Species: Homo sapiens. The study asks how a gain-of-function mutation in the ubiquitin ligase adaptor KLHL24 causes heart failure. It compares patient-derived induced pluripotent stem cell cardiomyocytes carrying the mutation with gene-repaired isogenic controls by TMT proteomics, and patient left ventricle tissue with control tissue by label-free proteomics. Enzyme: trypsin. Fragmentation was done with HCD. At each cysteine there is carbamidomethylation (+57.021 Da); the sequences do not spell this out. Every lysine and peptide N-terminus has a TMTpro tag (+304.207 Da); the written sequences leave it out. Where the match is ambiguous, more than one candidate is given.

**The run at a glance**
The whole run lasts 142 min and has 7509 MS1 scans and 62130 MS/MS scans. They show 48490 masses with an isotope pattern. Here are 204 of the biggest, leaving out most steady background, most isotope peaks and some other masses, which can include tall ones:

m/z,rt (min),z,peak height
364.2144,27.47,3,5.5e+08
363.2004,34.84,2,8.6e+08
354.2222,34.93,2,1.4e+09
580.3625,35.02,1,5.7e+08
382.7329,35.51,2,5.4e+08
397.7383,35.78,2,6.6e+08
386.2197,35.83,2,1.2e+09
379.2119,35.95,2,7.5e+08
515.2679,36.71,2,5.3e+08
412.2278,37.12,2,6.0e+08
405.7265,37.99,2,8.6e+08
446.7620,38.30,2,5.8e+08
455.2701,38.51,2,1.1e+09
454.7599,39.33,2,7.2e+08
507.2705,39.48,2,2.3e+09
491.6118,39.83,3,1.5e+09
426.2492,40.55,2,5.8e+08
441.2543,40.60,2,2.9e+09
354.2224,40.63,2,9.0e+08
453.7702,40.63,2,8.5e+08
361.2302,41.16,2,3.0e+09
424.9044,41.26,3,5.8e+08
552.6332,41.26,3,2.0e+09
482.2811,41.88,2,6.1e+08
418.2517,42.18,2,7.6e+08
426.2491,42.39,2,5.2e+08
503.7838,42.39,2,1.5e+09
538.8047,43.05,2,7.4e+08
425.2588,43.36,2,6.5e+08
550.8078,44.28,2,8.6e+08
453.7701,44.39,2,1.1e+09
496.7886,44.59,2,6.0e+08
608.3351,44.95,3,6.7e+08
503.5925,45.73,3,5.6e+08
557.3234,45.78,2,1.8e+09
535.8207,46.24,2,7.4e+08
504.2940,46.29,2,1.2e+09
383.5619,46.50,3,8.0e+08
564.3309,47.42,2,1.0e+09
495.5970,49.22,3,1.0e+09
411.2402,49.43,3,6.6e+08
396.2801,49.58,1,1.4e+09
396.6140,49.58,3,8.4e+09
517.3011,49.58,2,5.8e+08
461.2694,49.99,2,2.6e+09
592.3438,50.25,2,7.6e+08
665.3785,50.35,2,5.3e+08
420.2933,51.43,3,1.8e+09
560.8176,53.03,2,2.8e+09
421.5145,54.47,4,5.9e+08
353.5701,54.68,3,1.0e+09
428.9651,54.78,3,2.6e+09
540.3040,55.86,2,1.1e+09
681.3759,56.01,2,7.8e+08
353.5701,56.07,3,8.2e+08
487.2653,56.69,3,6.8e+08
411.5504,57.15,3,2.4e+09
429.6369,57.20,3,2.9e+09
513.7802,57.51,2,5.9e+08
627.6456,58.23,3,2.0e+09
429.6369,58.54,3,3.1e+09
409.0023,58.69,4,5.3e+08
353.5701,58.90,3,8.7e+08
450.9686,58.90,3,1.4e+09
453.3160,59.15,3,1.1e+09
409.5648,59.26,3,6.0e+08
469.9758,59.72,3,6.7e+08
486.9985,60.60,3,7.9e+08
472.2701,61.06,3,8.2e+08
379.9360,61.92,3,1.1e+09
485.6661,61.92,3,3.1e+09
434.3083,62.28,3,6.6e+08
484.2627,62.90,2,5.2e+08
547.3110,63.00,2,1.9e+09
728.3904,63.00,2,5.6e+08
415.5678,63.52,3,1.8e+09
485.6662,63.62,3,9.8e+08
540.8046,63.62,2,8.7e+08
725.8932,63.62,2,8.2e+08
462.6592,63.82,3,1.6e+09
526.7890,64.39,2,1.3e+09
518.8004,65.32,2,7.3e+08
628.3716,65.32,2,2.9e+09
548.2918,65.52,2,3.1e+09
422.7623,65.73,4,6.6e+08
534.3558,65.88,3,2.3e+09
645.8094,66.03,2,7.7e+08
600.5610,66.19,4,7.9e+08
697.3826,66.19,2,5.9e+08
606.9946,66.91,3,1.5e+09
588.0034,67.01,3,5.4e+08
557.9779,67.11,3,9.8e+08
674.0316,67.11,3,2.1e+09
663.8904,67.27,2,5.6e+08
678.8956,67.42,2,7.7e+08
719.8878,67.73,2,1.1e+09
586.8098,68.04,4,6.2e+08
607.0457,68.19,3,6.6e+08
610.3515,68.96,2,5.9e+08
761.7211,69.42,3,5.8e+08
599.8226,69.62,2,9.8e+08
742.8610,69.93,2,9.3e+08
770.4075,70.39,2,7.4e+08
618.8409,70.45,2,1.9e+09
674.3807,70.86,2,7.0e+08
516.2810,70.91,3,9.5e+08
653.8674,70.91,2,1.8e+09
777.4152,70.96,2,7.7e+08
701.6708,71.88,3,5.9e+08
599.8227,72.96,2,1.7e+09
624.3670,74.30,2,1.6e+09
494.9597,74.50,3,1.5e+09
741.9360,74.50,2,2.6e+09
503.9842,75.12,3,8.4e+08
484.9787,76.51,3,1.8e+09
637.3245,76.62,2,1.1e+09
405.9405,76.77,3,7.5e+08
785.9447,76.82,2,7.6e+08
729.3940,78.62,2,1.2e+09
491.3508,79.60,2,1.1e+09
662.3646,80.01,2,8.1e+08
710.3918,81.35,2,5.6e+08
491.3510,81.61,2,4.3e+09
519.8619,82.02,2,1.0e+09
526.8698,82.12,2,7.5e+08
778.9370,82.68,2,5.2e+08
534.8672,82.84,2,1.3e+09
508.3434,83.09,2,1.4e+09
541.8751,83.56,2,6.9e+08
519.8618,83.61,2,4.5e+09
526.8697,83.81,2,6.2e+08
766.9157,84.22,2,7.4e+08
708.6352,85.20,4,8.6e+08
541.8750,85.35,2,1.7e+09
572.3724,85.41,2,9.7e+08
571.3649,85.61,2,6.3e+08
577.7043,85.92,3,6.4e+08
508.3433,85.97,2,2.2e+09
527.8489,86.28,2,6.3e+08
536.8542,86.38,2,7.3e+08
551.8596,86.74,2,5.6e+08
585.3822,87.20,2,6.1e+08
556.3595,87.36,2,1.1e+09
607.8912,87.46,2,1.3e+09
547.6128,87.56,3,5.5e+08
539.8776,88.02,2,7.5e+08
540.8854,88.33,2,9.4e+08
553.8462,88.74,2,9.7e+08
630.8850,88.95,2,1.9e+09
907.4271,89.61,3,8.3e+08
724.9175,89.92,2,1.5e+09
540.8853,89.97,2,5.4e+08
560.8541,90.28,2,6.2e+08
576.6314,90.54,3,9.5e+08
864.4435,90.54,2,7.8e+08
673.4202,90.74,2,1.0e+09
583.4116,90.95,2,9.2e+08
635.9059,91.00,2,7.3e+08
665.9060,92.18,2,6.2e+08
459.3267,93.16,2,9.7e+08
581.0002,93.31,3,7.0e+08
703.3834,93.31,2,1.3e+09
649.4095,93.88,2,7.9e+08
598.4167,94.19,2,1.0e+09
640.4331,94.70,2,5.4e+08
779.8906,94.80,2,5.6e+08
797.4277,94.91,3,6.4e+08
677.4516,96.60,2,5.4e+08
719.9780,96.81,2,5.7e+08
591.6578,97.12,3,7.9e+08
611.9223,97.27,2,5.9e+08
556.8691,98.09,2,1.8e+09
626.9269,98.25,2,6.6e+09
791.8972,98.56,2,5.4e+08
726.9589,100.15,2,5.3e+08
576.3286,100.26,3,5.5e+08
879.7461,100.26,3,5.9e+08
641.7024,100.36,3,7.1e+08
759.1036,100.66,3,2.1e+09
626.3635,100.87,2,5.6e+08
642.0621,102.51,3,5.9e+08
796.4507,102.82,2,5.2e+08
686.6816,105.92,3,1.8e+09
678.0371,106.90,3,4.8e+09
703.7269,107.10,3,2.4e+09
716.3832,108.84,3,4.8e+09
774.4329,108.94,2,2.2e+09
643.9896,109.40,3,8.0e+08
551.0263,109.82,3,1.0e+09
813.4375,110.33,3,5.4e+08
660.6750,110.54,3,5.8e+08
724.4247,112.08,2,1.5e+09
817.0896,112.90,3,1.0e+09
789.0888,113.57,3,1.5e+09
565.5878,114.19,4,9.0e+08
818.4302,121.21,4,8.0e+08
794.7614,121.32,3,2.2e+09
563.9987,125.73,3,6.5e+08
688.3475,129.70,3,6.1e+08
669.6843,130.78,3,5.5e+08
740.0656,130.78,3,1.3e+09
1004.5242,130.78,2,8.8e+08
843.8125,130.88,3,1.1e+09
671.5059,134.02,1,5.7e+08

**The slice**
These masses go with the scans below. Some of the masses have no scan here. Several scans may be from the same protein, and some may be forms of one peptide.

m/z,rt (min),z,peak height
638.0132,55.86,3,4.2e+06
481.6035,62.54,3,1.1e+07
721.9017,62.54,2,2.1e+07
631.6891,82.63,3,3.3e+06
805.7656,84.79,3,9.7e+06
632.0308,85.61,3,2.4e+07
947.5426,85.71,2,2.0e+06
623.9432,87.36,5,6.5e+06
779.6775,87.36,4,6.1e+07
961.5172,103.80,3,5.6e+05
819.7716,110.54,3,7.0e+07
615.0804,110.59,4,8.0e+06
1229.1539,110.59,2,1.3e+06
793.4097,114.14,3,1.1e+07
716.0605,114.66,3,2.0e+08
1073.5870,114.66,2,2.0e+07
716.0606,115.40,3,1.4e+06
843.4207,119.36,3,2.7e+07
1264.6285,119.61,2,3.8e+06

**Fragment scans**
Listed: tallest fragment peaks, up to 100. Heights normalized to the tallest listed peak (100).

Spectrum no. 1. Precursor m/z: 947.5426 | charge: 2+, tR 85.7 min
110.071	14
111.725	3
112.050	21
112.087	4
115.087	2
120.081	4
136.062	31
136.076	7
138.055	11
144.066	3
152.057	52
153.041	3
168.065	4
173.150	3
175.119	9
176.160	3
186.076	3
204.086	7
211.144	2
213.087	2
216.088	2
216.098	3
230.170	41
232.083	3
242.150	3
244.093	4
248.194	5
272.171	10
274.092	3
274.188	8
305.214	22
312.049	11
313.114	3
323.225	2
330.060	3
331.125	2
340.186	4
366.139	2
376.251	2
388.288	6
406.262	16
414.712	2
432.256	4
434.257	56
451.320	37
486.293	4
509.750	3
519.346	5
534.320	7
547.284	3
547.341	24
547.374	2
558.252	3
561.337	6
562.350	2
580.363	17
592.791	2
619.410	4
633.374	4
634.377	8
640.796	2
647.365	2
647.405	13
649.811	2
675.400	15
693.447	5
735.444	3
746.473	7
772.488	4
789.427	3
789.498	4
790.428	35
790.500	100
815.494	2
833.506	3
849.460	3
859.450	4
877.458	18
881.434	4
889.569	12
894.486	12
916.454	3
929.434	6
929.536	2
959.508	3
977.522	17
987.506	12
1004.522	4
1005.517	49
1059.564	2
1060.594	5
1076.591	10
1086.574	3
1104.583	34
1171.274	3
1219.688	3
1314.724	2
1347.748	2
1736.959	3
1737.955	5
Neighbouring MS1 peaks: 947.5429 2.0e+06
Ions assigned:
790.500 → y4
434.257 → b1
1005.517 → b6
451.320 → y1
790.428 → b4
1104.583 → b7
547.341 → b2
305.214 → intact tag
877.458 → b5
580.363 → y2
977.522 → a6
406.262 → a1
675.400 → b3
647.405 → a3
987.506 → b6-H2O
889.569 → y5
1076.591 → a7
519.346 → a2
693.447 → y3
340.186 → int(PLE)
859.450 → b5-H2O
244.093 → int(QD)
772.488 → y4-H2O
216.098 → int(SQ)
849.460 → a5
1086.574 → b7-H2O
242.150 → int(IQ)
313.114 → int(QDS-H2O)
1219.688 → y8
1347.748 → y9
331.125 → int(QDS)
1314.724 → b9
562.350 → y2-H2O
211.144 → int(PL)
Assignment: EIQDSQVPLEK [confident, 99%]
Protein: Nestin (NES, P48681)

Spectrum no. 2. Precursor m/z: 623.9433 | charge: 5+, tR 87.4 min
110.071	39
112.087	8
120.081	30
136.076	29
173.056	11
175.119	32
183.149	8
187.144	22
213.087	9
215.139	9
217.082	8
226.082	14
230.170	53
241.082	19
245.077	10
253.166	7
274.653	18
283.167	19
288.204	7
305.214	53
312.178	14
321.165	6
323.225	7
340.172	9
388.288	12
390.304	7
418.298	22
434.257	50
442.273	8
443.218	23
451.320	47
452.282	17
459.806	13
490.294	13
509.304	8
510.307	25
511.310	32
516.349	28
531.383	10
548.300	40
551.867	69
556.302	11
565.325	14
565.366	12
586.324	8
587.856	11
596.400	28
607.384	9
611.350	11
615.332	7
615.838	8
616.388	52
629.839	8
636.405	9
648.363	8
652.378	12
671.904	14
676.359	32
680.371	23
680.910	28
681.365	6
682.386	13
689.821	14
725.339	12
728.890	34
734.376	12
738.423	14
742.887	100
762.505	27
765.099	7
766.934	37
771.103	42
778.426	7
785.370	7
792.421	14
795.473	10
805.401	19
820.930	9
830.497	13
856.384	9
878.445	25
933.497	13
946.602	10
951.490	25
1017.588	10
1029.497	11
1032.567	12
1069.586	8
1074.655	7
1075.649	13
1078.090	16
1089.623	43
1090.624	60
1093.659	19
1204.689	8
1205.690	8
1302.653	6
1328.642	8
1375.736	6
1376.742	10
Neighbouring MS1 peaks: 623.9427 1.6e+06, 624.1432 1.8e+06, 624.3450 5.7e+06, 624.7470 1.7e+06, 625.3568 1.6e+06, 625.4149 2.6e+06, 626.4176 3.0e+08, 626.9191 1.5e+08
Ions assigned:
742.887 → b10 2+
551.867 → y7 2+
305.214 → intact tag
616.388 → y8 2+
434.257 → b1
451.320 → y1
771.103 → y18 3+
548.300 → b2
766.934 → y11 2+
676.359 → b3
680.910 → y9 2+
516.349 → y6 2+
762.505 → y4
878.445 → b13 2+
680.371 → int(PLRSPE)
805.401 → b4
738.423 → y10 2+
792.421 → b11 2+
671.904 → y9-H2O 2+
459.806 → y5 2+
734.376 → b10-NH3 2+
820.930 → b12 2+
607.384 → y8-H2O 2+
648.363 → a3
629.839 → b8 2+
112.087 → imm R-NH3
586.324 → b7 2+
Assignment: ENQEPLRSPEVGDEEALRPLTK [confident, 99%]
Protein: Nestin (NES, P48681)

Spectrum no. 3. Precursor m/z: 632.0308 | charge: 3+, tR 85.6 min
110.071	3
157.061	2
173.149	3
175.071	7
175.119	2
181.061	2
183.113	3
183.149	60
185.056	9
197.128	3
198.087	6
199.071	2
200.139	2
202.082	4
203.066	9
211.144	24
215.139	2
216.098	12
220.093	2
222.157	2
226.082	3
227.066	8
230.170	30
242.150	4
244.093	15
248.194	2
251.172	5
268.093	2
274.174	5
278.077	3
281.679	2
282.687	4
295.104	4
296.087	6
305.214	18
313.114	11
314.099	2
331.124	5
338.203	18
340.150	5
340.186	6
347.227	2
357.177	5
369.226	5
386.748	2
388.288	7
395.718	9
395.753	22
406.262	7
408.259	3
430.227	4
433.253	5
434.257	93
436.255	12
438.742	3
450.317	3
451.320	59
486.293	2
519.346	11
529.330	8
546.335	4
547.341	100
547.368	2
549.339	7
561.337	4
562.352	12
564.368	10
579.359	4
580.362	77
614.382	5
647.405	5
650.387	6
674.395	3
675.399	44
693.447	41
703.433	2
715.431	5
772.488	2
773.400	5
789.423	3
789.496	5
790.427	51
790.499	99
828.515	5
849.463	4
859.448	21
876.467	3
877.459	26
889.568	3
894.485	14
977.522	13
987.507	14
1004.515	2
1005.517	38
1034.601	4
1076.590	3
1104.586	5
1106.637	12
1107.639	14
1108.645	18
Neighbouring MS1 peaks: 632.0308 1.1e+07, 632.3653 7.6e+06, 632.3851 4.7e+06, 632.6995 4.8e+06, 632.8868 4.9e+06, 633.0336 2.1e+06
Same neutral mass as scan 1, in a different charge state and at about the same time. The peaks in common include that scan's b5, b6, b7, y1, y2, y3, y4 and y5.
Ions assigned:
547.341 → b2
790.499 → y4
434.257 → b1
580.362 → y2
183.149 → int(PL-CO)
451.320 → y1
790.427 → b4
675.399 → b3
693.447 → y3
1005.517 → b6
877.459 → b5
211.144 → int(PL)
395.753 → y4 2+
859.448 → b5-H2O
305.214 → intact tag
244.093 → int(QD)
987.507 → b6-H2O
977.522 → a6
562.352 → y2-H2O
216.098 → int(SQ)
313.114 → int(QDS-H2O)
519.346 → a2
203.066 → int(DS)
185.056 → int(DS-H2O)
529.330 → b2-H2O
406.262 → a1
175.071 → int(DS-CO)
198.087 → int(SQ-H2O)
340.186 → int(PLE)
357.177 → int(IQD)
1104.586 → b7
647.405 → a3
773.400 → b4-NH3
331.124 → int(QDS)
242.150 → int(IQ)
849.463 → a5
889.568 → y5
1076.590 → a7
197.128 → int(VP)
772.488 → y4-H2O
386.748 → y4-H2O 2+
281.679 → y2-H2O 2+
347.227 → y3 2+
Assignment: EIQDSQVPLEK [confident, 99%]
Protein: Nestin (NES, P48681)

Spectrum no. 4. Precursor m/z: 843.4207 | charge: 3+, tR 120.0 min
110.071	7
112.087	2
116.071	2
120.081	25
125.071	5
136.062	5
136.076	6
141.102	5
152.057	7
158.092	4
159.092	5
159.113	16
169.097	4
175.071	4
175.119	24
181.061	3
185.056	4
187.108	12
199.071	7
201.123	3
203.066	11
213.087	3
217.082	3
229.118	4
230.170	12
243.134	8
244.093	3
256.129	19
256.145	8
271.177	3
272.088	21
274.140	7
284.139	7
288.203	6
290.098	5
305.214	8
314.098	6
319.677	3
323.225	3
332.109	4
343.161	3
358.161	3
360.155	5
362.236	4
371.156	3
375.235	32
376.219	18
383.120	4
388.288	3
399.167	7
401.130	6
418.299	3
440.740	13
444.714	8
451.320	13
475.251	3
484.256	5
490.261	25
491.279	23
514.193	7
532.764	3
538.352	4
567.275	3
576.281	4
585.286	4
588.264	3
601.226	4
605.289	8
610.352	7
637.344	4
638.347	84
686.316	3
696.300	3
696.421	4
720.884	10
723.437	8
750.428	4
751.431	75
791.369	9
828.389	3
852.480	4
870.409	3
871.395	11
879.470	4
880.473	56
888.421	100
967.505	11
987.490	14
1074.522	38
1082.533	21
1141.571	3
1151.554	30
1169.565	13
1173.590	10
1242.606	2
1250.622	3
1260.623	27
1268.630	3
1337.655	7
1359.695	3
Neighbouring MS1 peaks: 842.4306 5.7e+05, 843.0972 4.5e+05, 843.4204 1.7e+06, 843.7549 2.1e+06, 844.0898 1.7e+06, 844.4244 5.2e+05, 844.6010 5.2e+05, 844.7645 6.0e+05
Ions assigned:
888.421 → y7
638.347 → b3
751.431 → b4
880.473 → b5
1074.522 → y9
375.235 → y3
1151.554 → b8-H2O
1260.623 → y11
490.261 → y4
120.081 → imm F
175.119 → y1
491.279 → b2
272.088 → int(SDS-H2O)
1082.533 → b7
256.129 → int(SVS-H2O)
159.113 → int(SV-CO)
987.490 → y8
1169.565 → b8
187.108 → int(SV)
871.395 → y7-NH3
203.066 → int(SD)
967.505 → b6
1173.590 → y10
791.369 → y6
444.714 → y7 2+
305.214 → intact tag
723.437 → a4
605.289 → y5
243.134 → int(LE)
256.145 → int(PW-CO)
284.139 → int(PW)
1337.655 → b10-H2O
399.167 → int(PWD)
514.193 → int(PWDD)
274.140 → int(SVS)
610.352 → a3
199.071 → int(ES-H2O)
314.098 → int(ESD-H2O)
288.203 → y2
159.092 → imm W
290.098 → int(SDS)
185.056 → int(SD-H2O)
852.480 → a5
169.097 → int(SV-H2O)
158.092 → y1-NH3
362.236 → b1
175.071 → int(SD-CO)
601.226 → int(PWDDS)
332.109 → int(ESD)
201.123 → int(SL)
870.409 → y7-H2O
1250.622 → b9-H2O
1141.571 → a8
271.177 → y2-NH3
217.082 → int(ES)
588.264 → y5-NH3
1359.695 → y12
1268.630 → b9
112.087 → imm R-NH3
1242.606 → y11-H2O
Assignment: GEFLESDSVSVSVPWDDSLR [confident, 99%]
Protein: Nestin (NES, P48681)

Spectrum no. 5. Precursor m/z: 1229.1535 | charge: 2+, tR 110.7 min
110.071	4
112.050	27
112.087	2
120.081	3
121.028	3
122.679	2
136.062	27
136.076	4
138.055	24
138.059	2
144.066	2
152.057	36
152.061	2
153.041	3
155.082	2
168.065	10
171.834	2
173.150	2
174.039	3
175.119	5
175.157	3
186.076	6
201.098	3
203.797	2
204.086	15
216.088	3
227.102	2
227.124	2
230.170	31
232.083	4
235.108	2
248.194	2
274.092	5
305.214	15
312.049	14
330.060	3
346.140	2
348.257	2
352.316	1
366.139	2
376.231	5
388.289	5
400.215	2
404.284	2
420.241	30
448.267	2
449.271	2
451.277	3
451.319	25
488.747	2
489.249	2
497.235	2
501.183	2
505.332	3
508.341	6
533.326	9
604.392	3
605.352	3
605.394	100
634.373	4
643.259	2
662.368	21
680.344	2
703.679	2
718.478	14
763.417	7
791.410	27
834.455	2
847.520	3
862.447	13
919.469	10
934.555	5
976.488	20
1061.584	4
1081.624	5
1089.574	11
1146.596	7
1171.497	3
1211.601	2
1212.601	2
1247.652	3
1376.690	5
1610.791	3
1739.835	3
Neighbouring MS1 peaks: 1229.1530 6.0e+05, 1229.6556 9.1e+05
Ions assigned:
605.394 → y3
420.241 → b1
791.410 → b4
451.319 → y1
662.368 → b3
976.488 → b7
305.214 → intact tag
718.478 → y4
862.447 → b5
1089.574 → b8
919.469 → b6
533.326 → b2
1146.596 → b9
763.417 → a4
508.341 → y2
1376.690 → b11
934.555 → y6
1081.624 → y7
634.373 → a3
1061.584 → a8
505.332 → a2
847.520 → y5
1739.835 → b14
1247.652 → b10
1610.791 → b13
120.081 → imm F
155.082 → int(PG)
235.108 → int(FS)
834.455 → a5
Assignment: DLEEAGGLGTEFSELPGK [confident, 99%]
Protein: Nestin (NES, P48681)

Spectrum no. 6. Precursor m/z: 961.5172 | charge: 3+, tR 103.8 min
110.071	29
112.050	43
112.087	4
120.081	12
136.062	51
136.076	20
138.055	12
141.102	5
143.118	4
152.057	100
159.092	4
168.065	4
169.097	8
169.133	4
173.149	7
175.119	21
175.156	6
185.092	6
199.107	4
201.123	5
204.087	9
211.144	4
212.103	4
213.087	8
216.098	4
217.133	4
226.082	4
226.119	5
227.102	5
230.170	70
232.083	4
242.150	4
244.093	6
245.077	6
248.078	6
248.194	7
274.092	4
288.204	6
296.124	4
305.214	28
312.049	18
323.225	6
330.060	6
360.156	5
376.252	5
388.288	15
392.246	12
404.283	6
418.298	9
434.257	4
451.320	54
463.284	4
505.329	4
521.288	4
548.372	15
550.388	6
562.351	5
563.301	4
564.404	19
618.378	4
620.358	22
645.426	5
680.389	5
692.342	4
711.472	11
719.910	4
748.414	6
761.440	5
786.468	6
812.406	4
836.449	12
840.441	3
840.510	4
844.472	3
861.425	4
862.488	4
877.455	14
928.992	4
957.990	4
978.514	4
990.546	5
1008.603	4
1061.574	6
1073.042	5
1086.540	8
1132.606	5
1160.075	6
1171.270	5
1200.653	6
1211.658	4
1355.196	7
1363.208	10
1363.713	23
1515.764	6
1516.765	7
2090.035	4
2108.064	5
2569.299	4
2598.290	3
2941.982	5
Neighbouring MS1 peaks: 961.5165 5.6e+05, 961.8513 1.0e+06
Ions assigned:
451.320 → y1
305.214 → intact tag
620.358 → b3
564.404 → y2
877.455 → b5
120.081 → imm F
836.449 → b12 2+
392.246 → b1
711.472 → y3
1086.540 → b16 2+
1160.075 → b17 2+
1061.574 → b7
748.414 → b4
1200.653 → b8-NH3
990.546 → b6
1211.658 → y7
840.510 → y4
112.087 → imm R-NH3
957.990 → b14 2+
505.329 → b2
Assignment: SLDQEIARPLEN[Deamidated]ENQEFLK [fairly confident, 95%]
Protein: Nestin (NES, P48681)

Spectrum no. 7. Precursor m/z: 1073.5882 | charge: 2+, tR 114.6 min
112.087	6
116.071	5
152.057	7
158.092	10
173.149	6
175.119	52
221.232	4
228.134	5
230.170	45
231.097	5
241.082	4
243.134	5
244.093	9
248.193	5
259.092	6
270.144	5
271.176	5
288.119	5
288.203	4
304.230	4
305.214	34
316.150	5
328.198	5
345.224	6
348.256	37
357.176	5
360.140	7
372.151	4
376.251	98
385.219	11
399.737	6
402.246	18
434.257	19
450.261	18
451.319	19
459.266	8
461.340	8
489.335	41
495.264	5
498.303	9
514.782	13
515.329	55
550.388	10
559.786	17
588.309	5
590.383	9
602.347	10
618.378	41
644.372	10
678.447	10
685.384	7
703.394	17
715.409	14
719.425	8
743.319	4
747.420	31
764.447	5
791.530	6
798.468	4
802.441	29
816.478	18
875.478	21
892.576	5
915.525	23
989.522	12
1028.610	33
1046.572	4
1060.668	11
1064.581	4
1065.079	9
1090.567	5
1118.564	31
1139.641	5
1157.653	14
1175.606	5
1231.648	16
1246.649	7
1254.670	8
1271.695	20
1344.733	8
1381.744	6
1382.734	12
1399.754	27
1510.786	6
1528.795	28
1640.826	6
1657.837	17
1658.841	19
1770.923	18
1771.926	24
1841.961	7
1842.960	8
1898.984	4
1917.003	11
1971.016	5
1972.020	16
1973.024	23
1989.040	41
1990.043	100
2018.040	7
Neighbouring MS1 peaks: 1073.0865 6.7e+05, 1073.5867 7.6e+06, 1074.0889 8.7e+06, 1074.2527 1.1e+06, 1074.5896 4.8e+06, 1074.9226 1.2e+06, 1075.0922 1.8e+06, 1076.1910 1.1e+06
Ions assigned:
376.251 → b1
515.329 → y5
175.119 → y1
618.378 → b3
489.335 → b2
348.256 → a1
305.214 → intact tag
1028.610 → y10
747.420 → b4
1118.564 → b7
802.441 → y8
1528.795 → y14
1399.754 → y13
1771.926 → y16 13C
915.525 → y9
875.478 → b5
1271.695 → y12
1658.841 → y15 13C
402.246 → y4
1770.923 → y16
1657.837 → y15
1231.648 → b8
715.409 → y7
1157.653 → y11
989.522 → b6
1382.734 → y13-NH3
385.219 → y4-NH3
644.372 → y6
158.092 → y1-NH3
1065.079 → parent-NH3 2+
590.383 → a3
498.303 → y5-NH3
244.093 → int(NE)
461.340 → a2
1254.670 → y12-NH3
1344.733 → b9
719.425 → a4
1510.786 → y14-H2O
112.087 → imm R-NH3
345.224 → y3
259.092 → int(EE)
1381.744 → y13-H2O
357.176 → int(NEL)
228.134 → int(LGG)
231.097 → int(EE-CO)
1139.641 → y11-H2O
271.176 → y2-NH3
1090.567 → a7
328.198 → y3-NH3
288.119 → int(SAE)
243.134 → int(LE)
372.151 → int(EQN)
288.203 → y2
1064.581 → parent-H2O 2+
241.082 → int(EE-H2O)
Assignment: ALEEQNELLSAELGGLR [confident, 99%]
Protein: Nestin (NES, P48681)
Further peaks fit a co-eluting peptide: EPATITEEAVSIDVTQGDPATLQVK [z=3] - y1 451.319, y2 550.388, b3 602.347, y3 678.447, b4 703.394, y4 791.530, b5 816.478, y5 892.576, b7 1046.572, y7 1060.668, b8 1175.606, b9 1246.649, b16 1989.040

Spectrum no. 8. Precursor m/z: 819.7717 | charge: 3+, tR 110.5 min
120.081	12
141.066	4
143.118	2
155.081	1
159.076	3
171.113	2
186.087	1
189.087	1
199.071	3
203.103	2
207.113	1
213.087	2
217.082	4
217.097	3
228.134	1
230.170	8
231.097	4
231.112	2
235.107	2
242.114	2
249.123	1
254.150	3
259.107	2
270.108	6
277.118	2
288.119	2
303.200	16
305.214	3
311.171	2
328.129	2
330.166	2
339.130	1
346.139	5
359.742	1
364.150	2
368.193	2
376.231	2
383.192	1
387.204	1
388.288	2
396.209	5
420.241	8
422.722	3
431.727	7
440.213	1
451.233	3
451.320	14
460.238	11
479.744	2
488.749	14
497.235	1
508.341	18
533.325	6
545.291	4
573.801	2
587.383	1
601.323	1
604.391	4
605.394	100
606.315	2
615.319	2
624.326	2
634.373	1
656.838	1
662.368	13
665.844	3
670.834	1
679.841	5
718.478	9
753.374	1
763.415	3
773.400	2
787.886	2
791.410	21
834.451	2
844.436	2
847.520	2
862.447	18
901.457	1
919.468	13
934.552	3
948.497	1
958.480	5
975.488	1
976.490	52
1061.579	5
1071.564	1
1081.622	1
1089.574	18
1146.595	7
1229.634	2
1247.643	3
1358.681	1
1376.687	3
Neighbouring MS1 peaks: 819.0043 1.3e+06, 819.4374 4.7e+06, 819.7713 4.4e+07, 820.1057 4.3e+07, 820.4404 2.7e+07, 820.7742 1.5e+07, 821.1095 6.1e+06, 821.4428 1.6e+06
Same neutral mass as scan 5, in a different charge state and at about the same time. Shared peaks include that scan's b11, y1, y2, y3, y4, y5, y6 and y7.
Ions assigned:
605.394 → y3
976.490 → b7
791.410 → b4
508.341 → y2
1089.574 → b8
862.447 → b5
303.200 → y3 2+
451.320 → y1
662.368 → b3
919.468 → b6
120.081 → imm F
718.478 → y4
420.241 → b1
1146.595 → b9
533.325 → b2
270.108 → int(GTE-H2O)
1061.579 → a8
346.139 → int(EFS-H2O)
958.480 → b7-H2O
141.066 → int(GT-H2O)
231.097 → int(TE)
217.082 → int(SE)
1376.687 → b11
305.214 → intact tag
159.076 → int(GT)
217.097 → int(FS-H2O)
934.552 → y6
1247.643 → b10
763.415 → a4
199.071 → int(SE-H2O)
1229.634 → b10-H2O
844.436 → b5-H2O
773.400 → b4-H2O
171.113 → int(GL)
259.107 → int(EF-H2O)
213.087 → int(TE-H2O)
235.107 → int(FS)
288.119 → int(GTE)
364.150 → int(EFS)
834.451 → a5
847.520 → y5
203.103 → int(TE-CO)
330.166 → int(SEL)
143.118 → int(GL-CO)
277.118 → int(EF)
1071.564 → b8-H2O
948.497 → a7
228.134 → int(GGL)
249.123 → int(EF-CO)
634.373 → a3
155.081 → int(PG)
587.383 → y3-H2O
186.087 → int(AGG)
1358.681 → b11-H2O
1081.622 → y7
189.087 → int(SE-CO)
207.113 → int(FS-CO)
901.457 → b6-H2O
359.742 → y4 2+
Assignment: DLEEAGGLGTEFSELPGK [confident, 99%]
Protein: Nestin (NES, P48681)

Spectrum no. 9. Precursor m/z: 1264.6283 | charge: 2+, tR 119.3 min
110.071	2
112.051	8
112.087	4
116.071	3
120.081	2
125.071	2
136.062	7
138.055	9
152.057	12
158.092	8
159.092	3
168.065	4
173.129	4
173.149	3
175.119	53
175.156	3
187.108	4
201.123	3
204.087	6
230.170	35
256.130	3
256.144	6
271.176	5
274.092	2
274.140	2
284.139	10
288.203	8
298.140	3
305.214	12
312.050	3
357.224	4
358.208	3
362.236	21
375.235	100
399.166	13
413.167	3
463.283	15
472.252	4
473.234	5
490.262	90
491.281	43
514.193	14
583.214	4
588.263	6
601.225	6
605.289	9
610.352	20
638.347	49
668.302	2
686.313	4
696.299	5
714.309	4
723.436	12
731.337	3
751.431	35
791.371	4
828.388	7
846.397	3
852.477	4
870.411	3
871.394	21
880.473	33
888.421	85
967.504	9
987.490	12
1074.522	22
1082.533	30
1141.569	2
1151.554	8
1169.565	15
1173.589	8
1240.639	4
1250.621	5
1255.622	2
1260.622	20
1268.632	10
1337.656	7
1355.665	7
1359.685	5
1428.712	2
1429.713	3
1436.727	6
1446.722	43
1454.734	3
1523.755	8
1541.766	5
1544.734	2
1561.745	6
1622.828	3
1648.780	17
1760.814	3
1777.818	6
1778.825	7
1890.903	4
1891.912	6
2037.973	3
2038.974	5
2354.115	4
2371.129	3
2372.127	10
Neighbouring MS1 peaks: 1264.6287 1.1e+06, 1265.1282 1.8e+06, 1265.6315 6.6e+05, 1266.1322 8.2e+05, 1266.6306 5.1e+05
The same neutral mass as scan 4, at another charge. The peaks in common include scan 4's y5, y6, y7, y8, y9, y10, y11 and y12.
Ions assigned:
375.235 → y3
490.262 → y4
888.421 → y7
175.119 → y1
638.347 → b3
491.281 → b2
1446.722 → y13
751.431 → b4
880.473 → b5
1082.533 → b7
1074.522 → y9
362.236 → b1
871.394 → y7-NH3
610.352 → a3
1260.622 → y11
1648.780 → y15
1169.565 → b8
463.283 → a2
514.193 → int(PWDD)
399.166 → int(PWD)
723.436 → a4
305.214 → intact tag
987.490 → y8
1268.632 → b9
284.139 → int(PW)
605.289 → y5
967.504 → b6
158.092 → y1-NH3
288.203 → y2
1151.554 → b8-H2O
1173.589 → y10
1523.755 → b12-H2O
1778.825 → y16 13C
1355.665 → b10
1337.656 → b10-H2O
256.144 → int(PW-CO)
601.225 → int(PWDDS)
1777.818 → y16
1561.745 → y14
1436.727 → b11-H2O
1891.912 → y17 13C
588.263 → y5-NH3
1250.621 → b9-H2O
1359.685 → y12
1541.766 → b12
473.234 → y4-NH3
271.176 → y2-NH3
2038.974 → y18 13C
791.371 → y6
714.309 → int(PWDDSL)
852.477 → a5
187.108 → int(SV)
1890.903 → y17
1240.639 → a9
472.252 → y4-H2O
173.129 → int(SL-CO)
112.087 → imm R-NH3
357.224 → y3-H2O
1454.734 → b11
1429.713 → y13-H2O 13C
1622.828 → b13-H2O
201.123 → int(SL)
358.208 → y3-NH3
256.130 → int(SVS-H2O)
159.092 → imm W
2037.973 → y18
870.411 → y7-H2O
1141.569 → a8
1428.712 → y13-H2O
1255.622 → parent-H2O 2+
274.140 → int(SVS)
120.081 → imm F
1544.734 → y14-NH3
Assignment: GEFLESDSVSVSVPWDDSLR [confident, 99%]
Protein: Nestin (NES, P48681)

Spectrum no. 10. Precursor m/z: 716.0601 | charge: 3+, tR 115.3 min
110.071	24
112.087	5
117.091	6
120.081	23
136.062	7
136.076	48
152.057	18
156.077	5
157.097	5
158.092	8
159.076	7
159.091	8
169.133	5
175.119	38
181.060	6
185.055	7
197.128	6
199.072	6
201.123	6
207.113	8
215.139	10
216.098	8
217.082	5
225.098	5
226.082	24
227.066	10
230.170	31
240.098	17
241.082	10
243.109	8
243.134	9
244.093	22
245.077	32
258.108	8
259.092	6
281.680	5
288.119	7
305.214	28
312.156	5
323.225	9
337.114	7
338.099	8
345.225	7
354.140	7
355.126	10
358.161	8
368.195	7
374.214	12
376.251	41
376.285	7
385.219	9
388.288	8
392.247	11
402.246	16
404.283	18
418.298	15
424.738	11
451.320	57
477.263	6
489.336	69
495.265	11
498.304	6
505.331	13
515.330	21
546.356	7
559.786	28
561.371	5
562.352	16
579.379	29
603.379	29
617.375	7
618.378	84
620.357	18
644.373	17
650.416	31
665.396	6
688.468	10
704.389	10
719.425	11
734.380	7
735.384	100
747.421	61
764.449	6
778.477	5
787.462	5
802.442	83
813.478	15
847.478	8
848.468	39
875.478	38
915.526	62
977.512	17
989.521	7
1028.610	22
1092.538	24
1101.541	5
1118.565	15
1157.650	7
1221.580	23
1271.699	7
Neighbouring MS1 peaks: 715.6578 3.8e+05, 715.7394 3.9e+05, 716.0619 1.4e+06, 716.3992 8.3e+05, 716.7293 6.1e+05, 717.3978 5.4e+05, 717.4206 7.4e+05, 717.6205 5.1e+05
The same neutral mass as scan 7, at another charge. Recurring here: that scan's y4, y5, y6, y8, y9, y10, y11 and y12.
Ions assigned:
618.378 → b3
802.442 → y8
489.336 → b2
915.526 → y9
747.421 → b4
376.251 → b1
875.478 → b5
175.119 → y1
305.214 → intact tag
1028.610 → y10
515.330 → y5
644.373 → y6
402.246 → y4
1118.565 → b7
719.425 → a4
385.219 → y4-NH3
158.092 → y1-NH3
847.478 → a5
288.119 → int(SAE)
345.225 → y3
989.521 → b6
1271.699 → y12
1157.650 → y11
498.304 → y5-NH3
1101.541 → b7-NH3
112.087 → imm R-NH3
Assignment: ALEEQNELLSAELGGLR [confident, 99%]
Protein: Nestin (NES, P48681)

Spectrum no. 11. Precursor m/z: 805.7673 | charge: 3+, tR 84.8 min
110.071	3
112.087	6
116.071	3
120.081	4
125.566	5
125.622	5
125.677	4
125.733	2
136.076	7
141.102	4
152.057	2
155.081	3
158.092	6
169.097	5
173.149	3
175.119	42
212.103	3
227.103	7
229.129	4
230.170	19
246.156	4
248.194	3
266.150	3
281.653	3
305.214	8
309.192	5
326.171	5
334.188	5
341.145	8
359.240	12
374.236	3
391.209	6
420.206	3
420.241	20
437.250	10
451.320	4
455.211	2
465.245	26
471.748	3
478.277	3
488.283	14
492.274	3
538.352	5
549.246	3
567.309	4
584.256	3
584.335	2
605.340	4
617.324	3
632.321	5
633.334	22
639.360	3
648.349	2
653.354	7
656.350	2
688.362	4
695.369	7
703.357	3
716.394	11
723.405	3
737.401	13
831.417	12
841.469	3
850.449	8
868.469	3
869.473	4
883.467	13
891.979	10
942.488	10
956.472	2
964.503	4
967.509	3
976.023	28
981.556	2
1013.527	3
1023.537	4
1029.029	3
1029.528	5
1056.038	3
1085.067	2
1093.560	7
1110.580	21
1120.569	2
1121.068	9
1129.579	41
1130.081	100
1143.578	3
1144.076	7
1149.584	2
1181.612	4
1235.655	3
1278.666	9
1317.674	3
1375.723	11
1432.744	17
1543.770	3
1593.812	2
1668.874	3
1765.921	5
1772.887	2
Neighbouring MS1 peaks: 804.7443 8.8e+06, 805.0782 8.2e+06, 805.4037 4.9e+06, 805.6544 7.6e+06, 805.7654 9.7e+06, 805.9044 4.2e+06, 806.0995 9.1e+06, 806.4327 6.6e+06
Ions assigned:
175.119 → y1
976.023 → y19 2+
465.245 → b1
633.334 → b3
1110.580 → y10
1432.744 → y14
488.283 → y4
883.467 → y17-NH3 2+
737.401 → b12 2+
359.240 → y3
716.394 → y6
1375.723 → y13
891.979 → y17 2+
437.250 → a1
942.488 → y8
1278.666 → y12
850.449 → b14 2+
305.214 → intact tag
1093.560 → y10-NH3
227.103 → int(PE)
653.354 → b10 2+
112.087 → imm R-NH3
158.092 → y1-NH3
1029.528 → b17 2+ 13C
1765.921 → y17-NH3
326.171 → int(PEV)
169.097 → int(PA)
246.156 → y2
605.340 → a3
688.362 → y13 2+
229.129 → y2-NH3
141.102 → int(PA-CO)
964.503 → b16 2+
1023.537 → b7-NH3
1181.612 → y11
1668.874 → y16-NH3
1029.029 → b17 2+
492.274 → b6 2+
471.748 → y8 2+
584.256 → int(PEVEE)
967.509 → y19-NH3 2+
266.150 → int(PAP)
155.081 → int(GP)
1013.527 → y9
617.324 → y5
455.211 → int(PEVE)
Assignment: CPAPPRGPPAPAPEVEELAR [confident, 99%]
Protein: Nestin (NES, P48681)

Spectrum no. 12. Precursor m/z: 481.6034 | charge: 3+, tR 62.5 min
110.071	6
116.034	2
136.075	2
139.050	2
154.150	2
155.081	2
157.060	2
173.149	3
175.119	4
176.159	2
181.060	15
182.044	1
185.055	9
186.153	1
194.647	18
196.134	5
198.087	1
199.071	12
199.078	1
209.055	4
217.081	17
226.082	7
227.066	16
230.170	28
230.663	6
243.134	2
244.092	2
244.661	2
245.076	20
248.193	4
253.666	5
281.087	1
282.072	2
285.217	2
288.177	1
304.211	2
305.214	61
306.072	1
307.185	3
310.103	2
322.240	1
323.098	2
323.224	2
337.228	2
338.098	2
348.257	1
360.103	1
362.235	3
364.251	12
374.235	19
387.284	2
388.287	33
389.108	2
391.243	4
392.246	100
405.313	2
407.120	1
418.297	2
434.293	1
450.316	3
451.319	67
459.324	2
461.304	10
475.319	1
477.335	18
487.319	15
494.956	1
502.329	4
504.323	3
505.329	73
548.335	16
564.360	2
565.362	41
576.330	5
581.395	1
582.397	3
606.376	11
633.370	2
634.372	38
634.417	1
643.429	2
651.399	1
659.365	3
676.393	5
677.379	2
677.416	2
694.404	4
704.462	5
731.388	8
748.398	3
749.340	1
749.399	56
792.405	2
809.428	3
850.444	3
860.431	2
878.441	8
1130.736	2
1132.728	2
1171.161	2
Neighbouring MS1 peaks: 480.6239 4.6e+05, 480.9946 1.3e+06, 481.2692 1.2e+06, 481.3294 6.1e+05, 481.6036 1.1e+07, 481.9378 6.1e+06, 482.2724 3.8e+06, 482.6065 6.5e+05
Ions assigned:
392.246 → b1
505.329 → b2
451.319 → y1
305.214 → intact tag
749.399 → b4
565.362 → y2
634.372 → b3
245.076 → int(ED)
477.335 → a2
217.081 → int(ED-CO)
227.066 → int(ED-H2O)
548.335 → y2-NH3
487.319 → b2-H2O
364.251 → a1
606.376 → a3
878.441 → b5
731.388 → b4-H2O
226.082 → int(EN-H2O)
676.393 → y3-H2O
694.404 → y3
809.428 → y4
850.444 → a5
677.379 → y3-NH3
792.405 → y4-NH3
244.092 → int(EN)
243.134 → int(LE)
860.431 → b5-H2O
434.293 → y1-NH3
Assignment: SLEDENK [confident, 99%]
Protein: Nestin (NES, P48681)

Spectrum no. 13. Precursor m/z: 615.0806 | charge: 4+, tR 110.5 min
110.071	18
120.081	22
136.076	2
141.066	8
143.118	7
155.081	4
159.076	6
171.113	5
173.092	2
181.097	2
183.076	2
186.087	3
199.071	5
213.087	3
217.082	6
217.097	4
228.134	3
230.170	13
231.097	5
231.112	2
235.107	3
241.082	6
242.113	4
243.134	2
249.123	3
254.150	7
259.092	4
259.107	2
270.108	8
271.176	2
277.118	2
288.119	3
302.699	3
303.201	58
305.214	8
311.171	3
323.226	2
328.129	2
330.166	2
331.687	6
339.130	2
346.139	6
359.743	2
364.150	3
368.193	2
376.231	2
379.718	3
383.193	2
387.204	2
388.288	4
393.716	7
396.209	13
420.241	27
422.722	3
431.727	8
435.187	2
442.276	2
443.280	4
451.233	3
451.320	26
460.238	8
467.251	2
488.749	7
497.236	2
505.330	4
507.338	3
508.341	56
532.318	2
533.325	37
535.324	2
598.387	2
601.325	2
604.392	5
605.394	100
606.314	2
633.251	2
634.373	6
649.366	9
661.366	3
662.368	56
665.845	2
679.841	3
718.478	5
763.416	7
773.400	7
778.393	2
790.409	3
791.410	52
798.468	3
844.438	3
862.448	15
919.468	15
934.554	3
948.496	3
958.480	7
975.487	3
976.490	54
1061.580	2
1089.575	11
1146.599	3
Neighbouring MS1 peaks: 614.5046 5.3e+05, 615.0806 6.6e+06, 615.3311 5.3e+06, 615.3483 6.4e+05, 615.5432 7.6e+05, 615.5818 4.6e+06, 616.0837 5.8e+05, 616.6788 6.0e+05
The same neutral mass as scan 8, in a different charge state and at about the same time. The peaks in common include that scan's b9, y1, y2, y3, y3 2+, y4, y4 2+ and y6.
Ions assigned:
605.394 → y3
303.201 → y3 2+
508.341 → y2
662.368 → b3
976.490 → b7
791.410 → b4
533.325 → b2
420.241 → b1
451.320 → y1
120.081 → imm F
862.448 → b5
919.468 → b6
1089.575 → b8
270.108 → int(GTE-H2O)
141.066 → int(GT-H2O)
305.214 → intact tag
773.400 → b4-H2O
763.416 → a4
958.480 → b7-H2O
143.118 → int(GL-CO)
159.076 → int(GT)
241.082 → int(EE-H2O)
346.139 → int(EFS-H2O)
217.082 → int(SE)
634.373 → a3
718.478 → y4
231.097 → int(TE)
199.071 → int(SE-H2O)
171.113 → int(GL)
155.081 → int(PG)
505.330 → a2
259.092 → int(EE)
217.097 → int(FS-H2O)
249.123 → int(EF-CO)
213.087 → int(TE-H2O)
948.496 → a7
235.107 → int(FS)
288.119 → int(GTE)
1146.599 → b9
186.087 → int(AGG)
364.150 → int(EFS)
228.134 → int(GGL)
844.438 → b5-H2O
934.554 → y6
259.107 → int(EF-H2O)
243.134 → int(LE)
1061.580 → a8
277.118 → int(EF)
330.166 → int(SEL)
359.743 → y4 2+
435.187 → int(GTEF)
Assignment: DLEEAGGLGTEFSELPGK [confident, 99%]
Protein: Nestin (NES, P48681)

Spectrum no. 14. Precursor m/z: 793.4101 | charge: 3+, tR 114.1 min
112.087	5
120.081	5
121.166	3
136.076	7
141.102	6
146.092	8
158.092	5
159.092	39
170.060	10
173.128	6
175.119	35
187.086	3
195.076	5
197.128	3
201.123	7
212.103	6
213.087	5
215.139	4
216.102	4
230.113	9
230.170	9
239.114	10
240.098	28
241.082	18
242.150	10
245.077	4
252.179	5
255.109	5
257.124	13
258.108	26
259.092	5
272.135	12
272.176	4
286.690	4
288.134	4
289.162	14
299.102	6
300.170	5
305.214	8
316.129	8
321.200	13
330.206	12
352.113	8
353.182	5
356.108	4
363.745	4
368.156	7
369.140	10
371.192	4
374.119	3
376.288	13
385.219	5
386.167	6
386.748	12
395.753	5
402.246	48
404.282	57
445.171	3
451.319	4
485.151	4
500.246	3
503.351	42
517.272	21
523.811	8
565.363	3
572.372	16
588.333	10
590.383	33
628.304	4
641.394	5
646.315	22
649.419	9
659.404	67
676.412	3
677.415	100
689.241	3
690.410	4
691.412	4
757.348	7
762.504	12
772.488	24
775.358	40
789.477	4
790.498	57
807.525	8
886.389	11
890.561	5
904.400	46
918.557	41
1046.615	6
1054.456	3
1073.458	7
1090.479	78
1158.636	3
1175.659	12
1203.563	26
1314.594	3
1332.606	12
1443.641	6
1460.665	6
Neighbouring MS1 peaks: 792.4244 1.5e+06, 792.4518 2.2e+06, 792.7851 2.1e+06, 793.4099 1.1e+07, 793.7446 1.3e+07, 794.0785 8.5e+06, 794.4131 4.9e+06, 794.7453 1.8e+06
Ions assigned:
677.415 → b4
1090.479 → y8
659.404 → b4-H2O
404.282 → b1
790.498 → b5
402.246 → y3
904.400 → y7
503.351 → b2
918.557 → b6
775.358 → y6
159.092 → imm W
175.119 → y1
590.383 → b3
240.098 → int(QE-H2O)
258.108 → int(QE)
1203.563 → y9
772.488 → b5-H2O
646.315 → y5
517.272 → y4
241.082 → int(EE-H2O)
572.372 → b3-H2O
289.162 → y2
257.124 → int(QQ)
376.288 → a1
1332.606 → y10
272.135 → y2-NH3
762.504 → a5
1175.659 → b8
886.389 → y7-H2O
242.150 → int(LQ)
649.419 → a4
230.113 → int(QE-CO)
305.214 → intact tag
316.129 → int(WE)
201.123 → int(SL)
757.348 → y6-H2O
368.156 → int(QQE-H2O)
1073.458 → y8-NH3
1460.665 → y11
173.128 → int(SL-CO)
386.167 → int(QQE)
1046.615 → b7
1443.641 → y11-NH3
890.561 → a6
259.092 → int(EE)
300.170 → int(IW)
158.092 → y1-NH3
112.087 → imm R-NH3
385.219 → y3-NH3
353.182 → int(QEI-H2O)
371.192 → int(QEI)
356.108 → int(EED-H2O)
245.077 → int(ED)
628.304 → y5-H2O
288.134 → int(WE-CO)
272.176 → int(IW-CO)
500.246 → y4-NH3
445.171 → int(WEE)
1314.594 → y10-H2O
374.119 → int(EED)
1158.636 → b8-NH3
Assignment: VVSSLQQEIWEEEDLNR [confident, 99%]
Protein: Nestin (NES, P48681)

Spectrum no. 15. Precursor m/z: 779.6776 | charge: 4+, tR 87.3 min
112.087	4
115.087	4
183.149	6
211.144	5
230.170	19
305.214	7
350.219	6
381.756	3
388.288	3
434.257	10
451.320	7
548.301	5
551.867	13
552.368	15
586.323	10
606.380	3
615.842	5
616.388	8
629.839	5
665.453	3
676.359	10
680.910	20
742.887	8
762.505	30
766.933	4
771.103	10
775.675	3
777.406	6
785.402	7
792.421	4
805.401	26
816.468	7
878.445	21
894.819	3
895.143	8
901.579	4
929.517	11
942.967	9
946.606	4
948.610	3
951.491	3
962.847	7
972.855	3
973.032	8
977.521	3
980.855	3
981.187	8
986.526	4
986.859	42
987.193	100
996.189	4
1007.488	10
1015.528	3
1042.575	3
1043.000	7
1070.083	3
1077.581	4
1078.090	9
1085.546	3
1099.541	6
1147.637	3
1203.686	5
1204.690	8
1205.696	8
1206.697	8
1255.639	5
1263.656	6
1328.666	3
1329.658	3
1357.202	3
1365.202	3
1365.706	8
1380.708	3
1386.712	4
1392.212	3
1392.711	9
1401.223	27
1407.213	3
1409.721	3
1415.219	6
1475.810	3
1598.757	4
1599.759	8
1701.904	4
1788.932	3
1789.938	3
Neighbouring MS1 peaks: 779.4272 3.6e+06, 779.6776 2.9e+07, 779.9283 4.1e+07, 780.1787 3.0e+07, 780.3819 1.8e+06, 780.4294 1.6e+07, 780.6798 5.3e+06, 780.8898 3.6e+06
The same neutral mass as scan 2, in a different charge state and at about the same time. Shared peaks include that scan's b13 2+, y1, y4, y7 2+, y8 2+, y9 2+, y11 2+ and y18 3+.
Ions assigned:
762.505 → y4
805.401 → b4
878.445 → b13 2+
680.910 → y9 2+
552.368 → y2
551.867 → y7 2+
929.517 → y14 2+
586.323 → b7 2+
434.257 → b1
771.103 → y18 3+
1007.488 → b15 2+
676.359 → b3
942.967 → b14 2+
973.032 → y15 2+
742.887 → b10 2+
616.388 → y8 2+
451.320 → y1
816.468 → y12 2+
785.402 → b18 3+
305.214 → intact tag
1043.000 → b16 2+
183.149 → int(PL-CO)
777.406 → a4
1099.541 → b17 2+
629.839 → b8 2+
548.301 → b2
211.144 → int(PL)
792.421 → b11 2+
901.579 → y5-NH3
112.087 → imm R-NH3
766.933 → y11 2+
665.453 → y3
894.819 → y21 3+
1015.528 → b6
1147.637 → y18-NH3 2+
1042.575 → y16-NH3 2+
381.756 → y4 2+
Assignment: ENQEPLRSPEVGDEEALRPLTK [confident, 99%]
Protein: Nestin (NES, P48681)

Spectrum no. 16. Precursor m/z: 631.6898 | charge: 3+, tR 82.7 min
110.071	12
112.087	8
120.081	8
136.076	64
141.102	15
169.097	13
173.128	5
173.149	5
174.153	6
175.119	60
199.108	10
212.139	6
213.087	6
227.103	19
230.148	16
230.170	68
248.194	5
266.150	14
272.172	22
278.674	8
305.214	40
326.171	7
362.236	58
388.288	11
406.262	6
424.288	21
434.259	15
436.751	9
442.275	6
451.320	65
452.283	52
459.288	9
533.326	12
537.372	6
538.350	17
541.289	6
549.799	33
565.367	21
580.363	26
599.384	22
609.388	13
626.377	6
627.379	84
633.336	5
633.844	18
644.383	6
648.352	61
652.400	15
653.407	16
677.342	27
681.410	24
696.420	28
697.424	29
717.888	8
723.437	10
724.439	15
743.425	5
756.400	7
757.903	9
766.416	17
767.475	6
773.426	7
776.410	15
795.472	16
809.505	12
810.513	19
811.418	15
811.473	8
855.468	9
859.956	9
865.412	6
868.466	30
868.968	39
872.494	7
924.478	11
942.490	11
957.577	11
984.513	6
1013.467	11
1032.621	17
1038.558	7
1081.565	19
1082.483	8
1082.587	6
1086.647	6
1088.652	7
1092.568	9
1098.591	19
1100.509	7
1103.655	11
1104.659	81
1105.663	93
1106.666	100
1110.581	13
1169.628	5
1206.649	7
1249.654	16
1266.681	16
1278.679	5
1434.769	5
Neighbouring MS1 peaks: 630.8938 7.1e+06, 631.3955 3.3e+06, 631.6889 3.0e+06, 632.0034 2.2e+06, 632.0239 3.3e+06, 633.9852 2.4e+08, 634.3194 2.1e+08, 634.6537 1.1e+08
Ions assigned:
627.379 → b4
175.119 → y1
362.236 → b1
305.214 → intact tag
549.799 → y9 2+
599.384 → a4
1098.591 → y9
1081.565 → y9-NH3
633.844 → y11 2+
766.416 → y14 2+
795.472 → b6
1266.681 → y11
266.150 → int(PPA)
436.751 → y7 2+
459.288 → b2
855.468 → y7-NH3
757.903 → y14-NH3 2+
112.087 → imm R-NH3
717.888 → y13 2+
326.171 → int(PEV)
756.400 → y6-NH3
872.494 → y7
773.426 → y6
984.513 → y8-NH3
767.475 → a6
541.289 → y9-NH3 2+
626.377 → y5-H2O
644.383 → y5
1434.769 → y13
1169.628 → y10
Assignment: GPPAPAPEVEELARR [confident, 99%]
Protein: Nestin (NES, P48681)

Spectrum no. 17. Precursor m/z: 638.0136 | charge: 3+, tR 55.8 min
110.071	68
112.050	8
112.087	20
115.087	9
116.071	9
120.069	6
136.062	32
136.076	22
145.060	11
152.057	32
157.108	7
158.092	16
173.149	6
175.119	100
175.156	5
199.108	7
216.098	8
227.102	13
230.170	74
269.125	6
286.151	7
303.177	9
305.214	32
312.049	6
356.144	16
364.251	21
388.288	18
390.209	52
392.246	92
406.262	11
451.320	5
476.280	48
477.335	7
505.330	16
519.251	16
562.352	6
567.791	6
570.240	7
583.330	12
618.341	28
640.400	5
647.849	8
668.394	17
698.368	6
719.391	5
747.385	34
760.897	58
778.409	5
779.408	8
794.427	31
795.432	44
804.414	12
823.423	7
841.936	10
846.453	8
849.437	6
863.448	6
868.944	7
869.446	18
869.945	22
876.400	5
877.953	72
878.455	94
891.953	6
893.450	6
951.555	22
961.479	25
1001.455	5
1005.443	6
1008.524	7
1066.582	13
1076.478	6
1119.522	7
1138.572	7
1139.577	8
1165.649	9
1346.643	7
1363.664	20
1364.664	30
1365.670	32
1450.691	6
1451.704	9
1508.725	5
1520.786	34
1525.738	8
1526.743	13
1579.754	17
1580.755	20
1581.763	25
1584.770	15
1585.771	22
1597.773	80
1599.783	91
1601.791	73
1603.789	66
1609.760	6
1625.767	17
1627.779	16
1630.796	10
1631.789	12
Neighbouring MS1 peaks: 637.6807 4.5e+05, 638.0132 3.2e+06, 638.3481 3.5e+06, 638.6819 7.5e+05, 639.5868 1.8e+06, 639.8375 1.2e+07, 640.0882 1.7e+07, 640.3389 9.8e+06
Ions assigned:
175.119 → y1
392.246 → b1
760.897 → y10 2+
390.209 → y3
476.280 → y5 2+
1520.786 → y10
747.385 → b4
305.214 → intact tag
618.341 → b3
961.479 → b6
951.555 → y5
364.251 → a1
112.087 → imm R-NH3
356.144 → int(PEE)
158.092 → y1-NH3
519.251 → y4
1066.582 → y6
583.330 → y7 2+
1165.649 → y7
303.177 → y2
647.849 → y8 2+
846.453 → b5
570.240 → int(PEEVD)
286.151 → y2-NH3
157.108 → y1-H2O
719.391 → a4
Assignment: SPEEVDKESQR [confident, 99%]
Protein: Nestin (NES, P48681)

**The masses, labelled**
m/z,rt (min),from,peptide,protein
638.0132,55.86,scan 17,SPEEVDKESQR,NES
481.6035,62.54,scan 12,SLEDENK,NES
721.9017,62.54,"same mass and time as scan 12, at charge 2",SLEDENK,NES
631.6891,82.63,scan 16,GPPAPAPEVEELARR,NES
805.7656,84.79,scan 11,CPAPPRGPPAPAPEVEELAR,NES
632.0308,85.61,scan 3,EIQDSQVPLEK,NES
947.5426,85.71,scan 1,EIQDSQVPLEK,NES
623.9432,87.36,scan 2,ENQEPLRSPEVGDEEALRPLTK,NES
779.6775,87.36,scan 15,ENQEPLRSPEVGDEEALRPLTK,NES
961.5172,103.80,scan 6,SLDQEIARPLEN[Deamidated]ENQEFLK,NES
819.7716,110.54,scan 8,DLEEAGGLGTEFSELPGK,NES
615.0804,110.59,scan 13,DLEEAGGLGTEFSELPGK,NES
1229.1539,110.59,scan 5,DLEEAGGLGTEFSELPGK,NES
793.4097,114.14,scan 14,VVSSLQQEIWEEEDLNR,NES
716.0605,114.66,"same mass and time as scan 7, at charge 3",ALEEQNELLSAELGGLR,NES
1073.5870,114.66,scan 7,ALEEQNELLSAELGGLR,NES
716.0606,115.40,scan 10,ALEEQNELLSAELGGLR,NES
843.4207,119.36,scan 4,GEFLESDSVSVSVPWDDSLR,NES
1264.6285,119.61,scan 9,GEFLESDSVSVSVPWDDSLR,NES

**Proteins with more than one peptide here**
- Scans 1, 2, 3, 4, 5, 6, 7, 8, 9, 10, 11, 12, 13, 14, 15, 16 and 17: 11 peptides of Nestin (NES, P48681). These scans cover residues 28-44, 161-181, 515-531, 533-543, 673-694, 702-708, 790-808, 905-915, 1143-1160 and 1455-1474 of its 1621 residues.